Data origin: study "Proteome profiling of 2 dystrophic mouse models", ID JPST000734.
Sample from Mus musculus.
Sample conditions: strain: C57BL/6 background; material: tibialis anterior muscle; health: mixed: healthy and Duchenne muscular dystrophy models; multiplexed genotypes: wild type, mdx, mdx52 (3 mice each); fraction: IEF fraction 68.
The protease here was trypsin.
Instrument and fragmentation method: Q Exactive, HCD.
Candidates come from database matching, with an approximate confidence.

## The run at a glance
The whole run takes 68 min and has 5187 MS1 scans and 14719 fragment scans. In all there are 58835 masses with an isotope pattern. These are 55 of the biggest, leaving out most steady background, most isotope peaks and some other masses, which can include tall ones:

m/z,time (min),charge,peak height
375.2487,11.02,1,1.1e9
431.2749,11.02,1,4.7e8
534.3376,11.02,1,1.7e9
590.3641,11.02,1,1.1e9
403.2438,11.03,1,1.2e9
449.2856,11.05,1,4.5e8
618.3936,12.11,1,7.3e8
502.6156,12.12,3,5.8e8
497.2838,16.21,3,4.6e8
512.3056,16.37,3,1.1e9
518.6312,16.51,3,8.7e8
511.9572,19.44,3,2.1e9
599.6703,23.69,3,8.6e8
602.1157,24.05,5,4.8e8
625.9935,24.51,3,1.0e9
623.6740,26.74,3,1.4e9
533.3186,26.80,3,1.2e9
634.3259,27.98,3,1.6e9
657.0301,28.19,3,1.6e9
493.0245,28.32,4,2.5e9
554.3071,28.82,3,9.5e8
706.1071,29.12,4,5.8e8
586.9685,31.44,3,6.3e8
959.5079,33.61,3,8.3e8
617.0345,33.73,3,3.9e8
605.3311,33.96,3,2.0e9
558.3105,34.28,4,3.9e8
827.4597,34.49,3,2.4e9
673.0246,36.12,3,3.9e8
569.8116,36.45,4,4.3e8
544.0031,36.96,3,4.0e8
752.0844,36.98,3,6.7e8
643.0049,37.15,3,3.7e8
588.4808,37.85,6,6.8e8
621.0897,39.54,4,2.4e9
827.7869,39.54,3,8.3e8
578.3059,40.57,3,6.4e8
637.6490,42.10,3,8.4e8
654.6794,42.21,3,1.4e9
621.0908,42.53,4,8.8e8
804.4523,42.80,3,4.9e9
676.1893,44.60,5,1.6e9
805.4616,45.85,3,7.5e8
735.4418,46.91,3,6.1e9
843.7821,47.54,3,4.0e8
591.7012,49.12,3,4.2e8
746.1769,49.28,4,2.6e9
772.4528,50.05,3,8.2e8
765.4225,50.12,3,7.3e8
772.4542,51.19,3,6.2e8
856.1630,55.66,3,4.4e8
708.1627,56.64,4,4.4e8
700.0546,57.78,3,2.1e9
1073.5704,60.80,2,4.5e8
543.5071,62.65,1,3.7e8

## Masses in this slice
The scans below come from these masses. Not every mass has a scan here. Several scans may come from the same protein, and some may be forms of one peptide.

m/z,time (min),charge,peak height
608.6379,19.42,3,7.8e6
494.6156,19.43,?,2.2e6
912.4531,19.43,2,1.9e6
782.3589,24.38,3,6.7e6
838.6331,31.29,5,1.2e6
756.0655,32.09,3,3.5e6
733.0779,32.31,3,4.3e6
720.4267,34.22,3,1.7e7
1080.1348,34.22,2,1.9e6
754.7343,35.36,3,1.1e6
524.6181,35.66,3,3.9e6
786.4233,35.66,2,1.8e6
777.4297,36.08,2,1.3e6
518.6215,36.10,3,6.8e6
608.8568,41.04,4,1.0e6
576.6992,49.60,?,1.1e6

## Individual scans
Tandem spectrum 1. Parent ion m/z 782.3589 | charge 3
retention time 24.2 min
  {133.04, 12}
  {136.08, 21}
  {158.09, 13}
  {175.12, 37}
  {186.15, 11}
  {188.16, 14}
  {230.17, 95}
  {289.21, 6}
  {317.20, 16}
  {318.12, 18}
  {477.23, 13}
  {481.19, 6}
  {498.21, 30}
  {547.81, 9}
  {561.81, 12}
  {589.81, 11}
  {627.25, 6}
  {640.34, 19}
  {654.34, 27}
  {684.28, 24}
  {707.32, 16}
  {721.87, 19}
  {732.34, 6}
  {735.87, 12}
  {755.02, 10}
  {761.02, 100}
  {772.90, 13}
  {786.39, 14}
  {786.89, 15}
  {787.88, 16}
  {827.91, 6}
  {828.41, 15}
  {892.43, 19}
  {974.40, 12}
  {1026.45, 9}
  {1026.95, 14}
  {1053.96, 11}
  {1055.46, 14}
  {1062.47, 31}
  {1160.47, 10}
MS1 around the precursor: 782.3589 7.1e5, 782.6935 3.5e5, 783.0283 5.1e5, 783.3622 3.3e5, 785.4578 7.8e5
Candidates:
1. (tmt)-SC(cam)TEGK(tmt)GEYTM(ox)EYC(cam)R [99%]
Source protein: Elongation factor G, mitochondrial (Gfm1, Q8K0D5)
Identified fragments:
175.12  y1
498.21  y3
627.25  y4
317.20  b1
477.23  b2
707.32  b4
589.81  b7(2+)
654.34  b8(2+)
735.87  b9(2+)
786.39  b10(2+)
158.09  y1-17
318.12  y2-17
481.19  y3-17
974.40  y7-64
1160.47  y9-64
289.21  a1
761.02  p-64(3+)
133.04  Imm-C(cam)
136.08  Imm-Y
230.17  tag ion
786.89  b10(2+) iso1

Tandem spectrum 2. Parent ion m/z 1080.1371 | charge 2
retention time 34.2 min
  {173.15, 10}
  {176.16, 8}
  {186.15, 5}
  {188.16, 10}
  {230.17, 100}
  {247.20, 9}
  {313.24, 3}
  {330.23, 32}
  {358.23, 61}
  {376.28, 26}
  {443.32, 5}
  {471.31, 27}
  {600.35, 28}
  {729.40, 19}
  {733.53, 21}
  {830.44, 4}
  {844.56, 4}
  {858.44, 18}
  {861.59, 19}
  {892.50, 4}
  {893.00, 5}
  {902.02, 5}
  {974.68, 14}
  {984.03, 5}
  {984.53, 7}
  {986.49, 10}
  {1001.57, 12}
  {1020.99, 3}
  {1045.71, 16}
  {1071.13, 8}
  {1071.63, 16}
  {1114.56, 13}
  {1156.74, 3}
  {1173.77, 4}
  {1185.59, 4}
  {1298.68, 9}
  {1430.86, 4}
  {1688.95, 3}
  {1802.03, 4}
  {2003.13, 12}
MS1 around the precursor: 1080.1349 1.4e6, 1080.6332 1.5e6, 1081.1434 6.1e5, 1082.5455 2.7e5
Candidates:
1. (tmt)-QLEEEQQALQK(tmt)K(tmt) [99%]
Source protein: Tropomyosin beta chain (Tpm2, P58774)
Identified fragments:
376.28  y1
733.53  y2
861.59  y3
974.68  y4
1045.71  y5
1173.77  y6
1430.86  y8
1688.95  y10
1802.03  y11
358.23  b1
471.31  b2
600.35  b3
729.40  b4
858.44  b5
986.49  b6
1114.56  b7
1185.59  b8
1298.68  b9
892.50  b11(2+)
844.56  y3-17
1156.74  y6-17
893.00  y11-17(2+)
330.23  a1
443.32  a2
830.44  a5
1071.13  p-18(2+)
1071.63  p-17(2+)
230.17  tag ion

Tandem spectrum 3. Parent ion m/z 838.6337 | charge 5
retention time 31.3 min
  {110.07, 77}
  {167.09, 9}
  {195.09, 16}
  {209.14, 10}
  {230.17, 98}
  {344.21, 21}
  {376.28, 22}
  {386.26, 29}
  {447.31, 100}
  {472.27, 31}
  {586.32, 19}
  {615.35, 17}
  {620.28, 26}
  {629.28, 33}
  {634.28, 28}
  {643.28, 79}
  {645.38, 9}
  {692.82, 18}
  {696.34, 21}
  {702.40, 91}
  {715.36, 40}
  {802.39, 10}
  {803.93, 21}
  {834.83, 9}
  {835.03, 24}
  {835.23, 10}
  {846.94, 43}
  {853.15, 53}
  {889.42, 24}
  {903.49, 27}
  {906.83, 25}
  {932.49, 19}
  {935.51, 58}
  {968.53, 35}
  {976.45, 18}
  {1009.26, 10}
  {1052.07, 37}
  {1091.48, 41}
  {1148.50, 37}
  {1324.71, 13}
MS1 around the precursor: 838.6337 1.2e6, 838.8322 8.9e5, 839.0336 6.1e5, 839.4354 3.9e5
Candidates:
1. (tmt)-NQGGESSSN(deam)GHVSC(cam)PK(tmt)PSIISSDGGK(tmt)GPSEDAK(tmt) as its M+1 isotope [90%]
Source protein: Filamin-A-interacting protein 1 (Filip1, Q9CS72)
Identified fragments:
376.28  y1
447.31  y2
932.49  y7
645.38  y8(2+)
702.40  y10(2+)
846.94  y13(2+)
903.49  y14(2+)
1052.07  y17(2+)
853.15  y19(3+)
935.51  y21(3+)
968.53  y22(3+)
344.21  b1
472.27  b2
586.32  b4
715.36  b5
802.39  b6
889.42  b7
976.45  b8
1091.48  b9
1148.50  b10
643.28  b11(2+)
692.82  b12(2+)
634.28  b11-18(2+)
834.83  p-18(5+)
835.03  p-17(5+)
167.09  internal GH-28
195.09  internal GH
615.35  internal C(cam)PK(tmt)
110.07  Imm-H
230.17  tag ion
835.23  p-17(5+) iso1

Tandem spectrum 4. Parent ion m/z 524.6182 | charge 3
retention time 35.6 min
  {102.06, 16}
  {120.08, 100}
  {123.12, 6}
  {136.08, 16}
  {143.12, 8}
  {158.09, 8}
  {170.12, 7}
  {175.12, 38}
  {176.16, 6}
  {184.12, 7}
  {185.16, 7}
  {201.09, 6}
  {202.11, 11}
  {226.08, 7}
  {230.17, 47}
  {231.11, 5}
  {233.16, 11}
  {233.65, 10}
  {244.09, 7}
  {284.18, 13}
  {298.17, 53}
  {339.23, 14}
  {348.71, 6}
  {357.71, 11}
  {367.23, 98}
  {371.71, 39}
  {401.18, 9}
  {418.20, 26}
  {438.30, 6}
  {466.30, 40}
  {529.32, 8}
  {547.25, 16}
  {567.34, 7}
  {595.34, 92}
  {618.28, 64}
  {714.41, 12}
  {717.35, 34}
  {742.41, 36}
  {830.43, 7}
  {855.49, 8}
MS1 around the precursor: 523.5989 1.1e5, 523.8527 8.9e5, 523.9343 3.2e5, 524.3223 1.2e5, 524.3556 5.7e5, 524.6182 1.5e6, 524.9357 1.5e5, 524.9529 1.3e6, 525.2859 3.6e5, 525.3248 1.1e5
Candidates:
1. (tmt)-HVEFLVAENER [99%]
Source protein: Nuclear receptor-binding factor 2 (Nrbf2, Q8VCQ3)
Identified fragments:
175.12  y1
418.20  y3
547.25  y4
618.28  y5
717.35  y6
830.43  y7
367.23  b1
184.12  b1(2+)
466.30  b2
233.65  b2(2+)
595.34  b3
298.17  b3(2+)
742.41  b4
371.71  b4(2+)
855.49  b5
158.09  y1-17
401.18  y3-17
339.23  a1
438.30  a2
567.34  a3
714.41  a4
201.09  internal AE
226.08  internal EN-18
244.09  internal EN
102.06  Imm-E
120.08  Imm-F
230.17  tag ion

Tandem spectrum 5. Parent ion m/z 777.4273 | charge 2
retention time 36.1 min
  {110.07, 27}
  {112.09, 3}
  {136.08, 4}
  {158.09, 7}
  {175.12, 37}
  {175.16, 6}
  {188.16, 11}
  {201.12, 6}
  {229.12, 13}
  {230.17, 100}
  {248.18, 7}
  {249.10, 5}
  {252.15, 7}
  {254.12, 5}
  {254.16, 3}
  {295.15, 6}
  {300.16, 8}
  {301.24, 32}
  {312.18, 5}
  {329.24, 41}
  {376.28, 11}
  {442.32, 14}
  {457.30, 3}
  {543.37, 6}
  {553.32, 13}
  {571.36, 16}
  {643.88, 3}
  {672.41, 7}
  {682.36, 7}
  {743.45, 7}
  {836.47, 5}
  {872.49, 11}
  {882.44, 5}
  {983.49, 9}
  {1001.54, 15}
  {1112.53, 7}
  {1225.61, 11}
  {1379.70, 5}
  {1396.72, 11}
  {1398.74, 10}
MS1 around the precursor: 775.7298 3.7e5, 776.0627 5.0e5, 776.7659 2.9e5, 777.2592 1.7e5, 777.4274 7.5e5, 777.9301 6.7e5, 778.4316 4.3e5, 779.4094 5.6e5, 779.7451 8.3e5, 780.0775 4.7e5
Candidates:
1. (tmt)-VLETAEEIQHR [99%]
Source protein: Spectrin alpha chain, erythrocytic 1 (Spta1, P08032)
Identified fragments:
175.12  y1
312.18  y2
553.32  y4
682.36  y5
882.44  y7
983.49  y8
1112.53  y9
1225.61  y10
329.24  b1
442.32  b2
571.36  b3
672.41  b4
743.45  b5
872.49  b6
1001.54  b7
158.09  y1-17
295.15  y2-17
301.24  a1
543.37  a3
110.07  Imm-H
112.09  Imm-R-17
230.17  tag ion

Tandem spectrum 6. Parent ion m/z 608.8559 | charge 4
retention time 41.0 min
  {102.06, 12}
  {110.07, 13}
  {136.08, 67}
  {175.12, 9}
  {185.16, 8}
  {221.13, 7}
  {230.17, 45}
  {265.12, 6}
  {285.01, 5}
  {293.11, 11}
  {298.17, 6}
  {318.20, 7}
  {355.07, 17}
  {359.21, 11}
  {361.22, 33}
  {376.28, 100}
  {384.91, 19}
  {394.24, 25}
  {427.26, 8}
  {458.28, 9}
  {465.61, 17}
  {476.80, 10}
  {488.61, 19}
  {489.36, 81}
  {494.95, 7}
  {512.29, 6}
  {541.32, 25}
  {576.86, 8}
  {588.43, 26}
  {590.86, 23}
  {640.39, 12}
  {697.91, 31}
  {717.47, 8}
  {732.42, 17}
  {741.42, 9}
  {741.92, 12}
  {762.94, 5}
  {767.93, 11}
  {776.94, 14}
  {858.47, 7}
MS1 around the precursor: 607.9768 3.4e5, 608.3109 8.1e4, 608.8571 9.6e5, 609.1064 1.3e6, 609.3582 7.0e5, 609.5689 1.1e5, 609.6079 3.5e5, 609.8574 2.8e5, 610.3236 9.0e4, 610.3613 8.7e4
Candidates:
1. (tmt)-EVHK(tmt)Q(deam)VVDSAYEVIK(tmt) [99%]
Source protein: L-lactate dehydrogenase A chain (Ldha, P06151)
Identified fragments:
376.28  y1
489.36  y2
588.43  y3
717.47  y4
359.21  b1
458.28  b2
298.17  b3(2+)
476.80  b4(2+)
318.20  b4(3+)
541.32  b5(2+)
361.22  b5(3+)
590.86  b6(2+)
394.24  b6(3+)
640.39  b7(2+)
427.26  b7(3+)
697.91  b8(2+)
465.61  b8(3+)
741.42  b9(2+)
776.94  b10(2+)
858.47  b11(2+)
732.42  b9-18(2+)
767.93  b10-18(2+)
265.12  internal YE-28
293.11  internal YE
102.06  Imm-E
110.07  Imm-H
136.08  Imm-Y
230.17  tag ion
741.92  b9(2+) iso1

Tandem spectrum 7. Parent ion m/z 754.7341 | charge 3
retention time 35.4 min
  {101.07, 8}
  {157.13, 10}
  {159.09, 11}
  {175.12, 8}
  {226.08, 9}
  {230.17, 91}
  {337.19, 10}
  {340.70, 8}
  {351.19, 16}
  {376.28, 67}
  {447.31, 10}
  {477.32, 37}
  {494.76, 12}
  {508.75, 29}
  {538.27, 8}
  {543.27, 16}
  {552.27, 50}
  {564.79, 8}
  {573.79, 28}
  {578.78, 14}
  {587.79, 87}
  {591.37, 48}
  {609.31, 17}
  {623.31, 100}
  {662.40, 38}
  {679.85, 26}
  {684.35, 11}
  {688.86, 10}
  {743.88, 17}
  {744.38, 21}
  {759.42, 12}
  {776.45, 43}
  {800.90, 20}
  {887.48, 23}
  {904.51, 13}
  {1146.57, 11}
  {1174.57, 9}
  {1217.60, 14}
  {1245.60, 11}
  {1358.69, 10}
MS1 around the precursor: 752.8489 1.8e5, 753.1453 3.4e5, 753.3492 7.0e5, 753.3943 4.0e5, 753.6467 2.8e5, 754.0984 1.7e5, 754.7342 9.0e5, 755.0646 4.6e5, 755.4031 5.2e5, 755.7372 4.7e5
Candidates:
1. (tmt)-GREEWESAALQNANTK(tmt) [99%]
Source protein: E3 ubiquitin-protein ligase UBR4 (Ubr4, A2AN08)
Identified fragments:
376.28  y1
477.32  y2
591.37  y3
662.40  y4
776.45  y5
904.51  y6
351.19  b4(2+)
508.75  b6(2+)
552.27  b7(2+)
1174.57  b8
587.79  b8(2+)
1245.60  b9
623.31  b9(2+)
1358.69  b10
679.85  b10(2+)
743.88  b11(2+)
800.90  b12(2+)
759.42  y5-17
887.48  y6-17
684.35  b4-17
543.27  b7-18(2+)
578.78  b8-18(2+)
1146.57  a8
1217.60  a9
101.07  Imm-Q
159.09  Imm-W
230.17  tag ion
744.38  b11(2+) iso1

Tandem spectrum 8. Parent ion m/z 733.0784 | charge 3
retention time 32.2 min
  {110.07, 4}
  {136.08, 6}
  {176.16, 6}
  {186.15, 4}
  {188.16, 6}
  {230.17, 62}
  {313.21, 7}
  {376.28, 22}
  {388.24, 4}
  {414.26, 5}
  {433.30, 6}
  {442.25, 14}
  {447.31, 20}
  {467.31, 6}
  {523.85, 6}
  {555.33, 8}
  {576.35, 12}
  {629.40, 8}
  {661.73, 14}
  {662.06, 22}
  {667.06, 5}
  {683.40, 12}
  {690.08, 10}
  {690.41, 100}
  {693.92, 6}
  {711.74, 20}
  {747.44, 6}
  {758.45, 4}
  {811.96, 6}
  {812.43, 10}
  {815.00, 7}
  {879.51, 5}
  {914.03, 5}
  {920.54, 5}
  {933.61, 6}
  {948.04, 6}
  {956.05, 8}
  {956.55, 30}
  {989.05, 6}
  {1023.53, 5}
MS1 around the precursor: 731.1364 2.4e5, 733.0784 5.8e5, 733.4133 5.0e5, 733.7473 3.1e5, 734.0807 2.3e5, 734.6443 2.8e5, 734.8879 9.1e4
Candidates:
1. (tmt)-M(ox)ELQEM(ox)QLK(tmt)EAK(tmt) [90%]
Source protein: Tropomyosin beta chain (Tpm2, P58774)
Identified fragments:
376.28  y1
447.31  y2
576.35  y3
933.61  y4
467.31  y4(2+)
523.85  y5(2+)
442.25  b2-64
555.33  b3-64
683.40  b4-64
812.43  b5-64
711.74  p-64(3+)
230.17  tag ion

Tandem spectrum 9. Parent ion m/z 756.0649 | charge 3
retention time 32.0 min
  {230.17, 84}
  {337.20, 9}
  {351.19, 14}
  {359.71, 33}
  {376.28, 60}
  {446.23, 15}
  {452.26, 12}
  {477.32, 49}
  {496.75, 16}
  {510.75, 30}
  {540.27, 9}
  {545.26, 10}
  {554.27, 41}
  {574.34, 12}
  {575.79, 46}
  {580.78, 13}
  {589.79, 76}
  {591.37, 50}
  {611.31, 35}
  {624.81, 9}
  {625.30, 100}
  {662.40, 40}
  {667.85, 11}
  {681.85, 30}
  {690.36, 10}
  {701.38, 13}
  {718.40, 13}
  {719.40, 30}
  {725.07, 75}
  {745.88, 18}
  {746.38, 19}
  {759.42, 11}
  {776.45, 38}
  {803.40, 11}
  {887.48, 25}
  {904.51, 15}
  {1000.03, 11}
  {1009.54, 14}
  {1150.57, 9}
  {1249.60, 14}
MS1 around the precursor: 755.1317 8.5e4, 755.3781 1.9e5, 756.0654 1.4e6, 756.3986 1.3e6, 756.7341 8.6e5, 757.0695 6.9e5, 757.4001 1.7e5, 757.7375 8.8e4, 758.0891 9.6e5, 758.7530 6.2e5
Against scan 7, the neutral mass is about 3.99 Da heavier. Shared peaks include that scan's b4(2+), y1, y2, y3, y4, y5 and y6. Moved by the same mass, divided by the ion's charge: scan 7's b6(2+) to 510.75, b7(2+) to 554.27, b8(2+) to 589.79, b9 to 1249.60, b9(2+) to 625.30.
Candidates:
1. (tmt)-GREEW(kyn)ESAALQNANTK(tmt) [90%]
Source protein: E3 ubiquitin-protein ligase UBR4 (Ubr4, A2AN08)
Identified fragments:
376.28  y1
477.32  y2
591.37  y3
662.40  y4
776.45  y5
904.51  y6
701.38  b4
351.19  b4(2+)
446.23  b5(2+)
510.75  b6(2+)
554.27  b7(2+)
589.79  b8(2+)
1249.60  b9
625.30  b9(2+)
681.85  b10(2+)
745.88  b11(2+)
574.34  y3-17
759.42  y5-17
887.48  y6-17
545.26  b7-18(2+)
580.78  b8-18(2+)
230.17  tag ion
746.38  b11(2+) iso1

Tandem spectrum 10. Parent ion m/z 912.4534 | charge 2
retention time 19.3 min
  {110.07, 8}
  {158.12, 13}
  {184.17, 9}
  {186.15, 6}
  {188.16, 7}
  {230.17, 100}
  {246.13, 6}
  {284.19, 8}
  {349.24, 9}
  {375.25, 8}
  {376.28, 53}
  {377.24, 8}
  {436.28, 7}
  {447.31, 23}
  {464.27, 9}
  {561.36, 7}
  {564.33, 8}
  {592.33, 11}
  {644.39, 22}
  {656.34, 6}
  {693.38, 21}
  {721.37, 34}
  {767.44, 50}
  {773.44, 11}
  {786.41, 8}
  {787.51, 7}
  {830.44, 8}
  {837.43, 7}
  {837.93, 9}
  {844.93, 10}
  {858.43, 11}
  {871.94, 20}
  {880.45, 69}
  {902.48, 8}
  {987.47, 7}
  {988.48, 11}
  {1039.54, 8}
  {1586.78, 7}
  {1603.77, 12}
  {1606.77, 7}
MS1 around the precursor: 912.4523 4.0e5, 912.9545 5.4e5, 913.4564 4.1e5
Candidates:
1. (tmt)-FSQEHEEM(ox)NAK(tmt) [99%]
Source protein: Filamin-A-interacting protein 1 (Filip1, Q9CS72)
Identified fragments:
376.28  y1
447.31  y2
561.36  y3
837.43  y5
377.24  b1
464.27  b2
592.33  b3
721.37  b4
858.43  b5
987.47  b6
644.39  y4-64
773.44  y5-64
902.48  y6-64
1039.54  y7-64
349.24  a1
436.28  a2
564.33  a3
693.38  a4
830.44  a5
880.45  p-64(2+)
110.07  Imm-H
230.17  tag ion

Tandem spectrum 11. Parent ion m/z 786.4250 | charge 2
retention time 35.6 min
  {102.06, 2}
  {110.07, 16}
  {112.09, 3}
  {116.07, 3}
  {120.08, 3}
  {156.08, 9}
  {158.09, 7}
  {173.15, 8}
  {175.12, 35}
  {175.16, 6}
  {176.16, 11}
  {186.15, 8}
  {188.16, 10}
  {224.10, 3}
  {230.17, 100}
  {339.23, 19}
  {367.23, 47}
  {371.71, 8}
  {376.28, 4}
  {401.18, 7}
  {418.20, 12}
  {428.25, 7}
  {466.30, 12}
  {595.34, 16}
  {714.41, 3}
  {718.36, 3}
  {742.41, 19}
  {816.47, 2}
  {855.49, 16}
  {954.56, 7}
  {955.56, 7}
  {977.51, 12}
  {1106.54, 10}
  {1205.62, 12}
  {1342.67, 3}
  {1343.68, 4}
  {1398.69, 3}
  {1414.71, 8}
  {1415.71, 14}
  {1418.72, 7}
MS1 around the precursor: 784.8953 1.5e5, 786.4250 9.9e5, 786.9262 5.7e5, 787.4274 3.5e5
The same neutral mass as scan 4, in a different charge state and at about the same time. Recurring here: scan 4's b1, b2, b3, b4, b5, y1 and y3.
Candidates:
1. (tmt)-HVEFLVAENER [99%]
Source protein: Nuclear receptor-binding factor 2 (Nrbf2, Q8VCQ3)
Identified fragments:
175.12  y1
418.20  y3
977.51  y8
1106.54  y9
1205.62  y10
367.23  b1
466.30  b2
595.34  b3
742.41  b4
855.49  b5
428.25  b5(2+)
954.56  b6
158.09  y1-17
401.18  y3-17
339.23  a1
714.41  a4
102.06  Imm-E
110.07  Imm-H
112.09  Imm-R-17
120.08  Imm-F
230.17  tag ion
955.56  b6 iso1

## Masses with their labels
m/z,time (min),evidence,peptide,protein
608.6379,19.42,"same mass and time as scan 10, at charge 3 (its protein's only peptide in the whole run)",(tmt)-FSQEHEEM(ox)NAK(tmt),Filip1 (rests on one peptide)
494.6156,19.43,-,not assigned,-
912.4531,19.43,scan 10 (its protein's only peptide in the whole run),(tmt)-FSQEHEEM(ox)NAK(tmt),Filip1 (rests on one peptide)
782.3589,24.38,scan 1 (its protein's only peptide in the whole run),(tmt)-SC(cam)TEGK(tmt)GEYTM(ox)EYC(cam)R,Gfm1 (rests on one peptide)
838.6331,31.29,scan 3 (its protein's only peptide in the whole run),(tmt)-NQGGESSSN(deam)GHVSC(cam)PK(tmt)PSIISSDGGK(tmt)GPSEDAK(tmt) as its M+1 isotope,Filip1 (rests on one peptide)
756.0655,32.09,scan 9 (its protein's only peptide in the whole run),(tmt)-GREEW(kyn)ESAALQNANTK(tmt),Ubr4 (rests on one peptide)
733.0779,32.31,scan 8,(tmt)-M(ox)ELQEM(ox)QLK(tmt)EAK(tmt),Tpm2
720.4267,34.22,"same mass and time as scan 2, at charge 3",(tmt)-QLEEEQQALQK(tmt)K(tmt),Tpm2
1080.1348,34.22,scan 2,(tmt)-QLEEEQQALQK(tmt)K(tmt),Tpm2
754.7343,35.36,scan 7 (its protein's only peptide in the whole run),(tmt)-GREEWESAALQNANTK(tmt),Ubr4 (rests on one peptide)
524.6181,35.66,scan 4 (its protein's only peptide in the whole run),(tmt)-HVEFLVAENER,Nrbf2 (rests on one peptide)
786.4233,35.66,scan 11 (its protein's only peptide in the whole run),(tmt)-HVEFLVAENER,Nrbf2 (rests on one peptide)
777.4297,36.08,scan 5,(tmt)-VLETAEEIQHR,Spta1
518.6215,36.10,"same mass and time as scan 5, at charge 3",(tmt)-VLETAEEIQHR,Spta1
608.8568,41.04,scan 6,(tmt)-EVHK(tmt)Q(deam)VVDSAYEVIK(tmt),Ldha
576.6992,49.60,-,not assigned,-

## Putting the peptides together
- Scans 2 and 8: 2 peptides of Tropomyosin beta chain (Tpm2, P58774). These scans cover residues 38-49 and 141-152 of its 284 residues.
- Scans 3 and 10: 2 peptides of Filamin-A-interacting protein 1 (Filip1, Q9CS72). These scans cover residues 5-37 and 310-320 of its 1214 residues.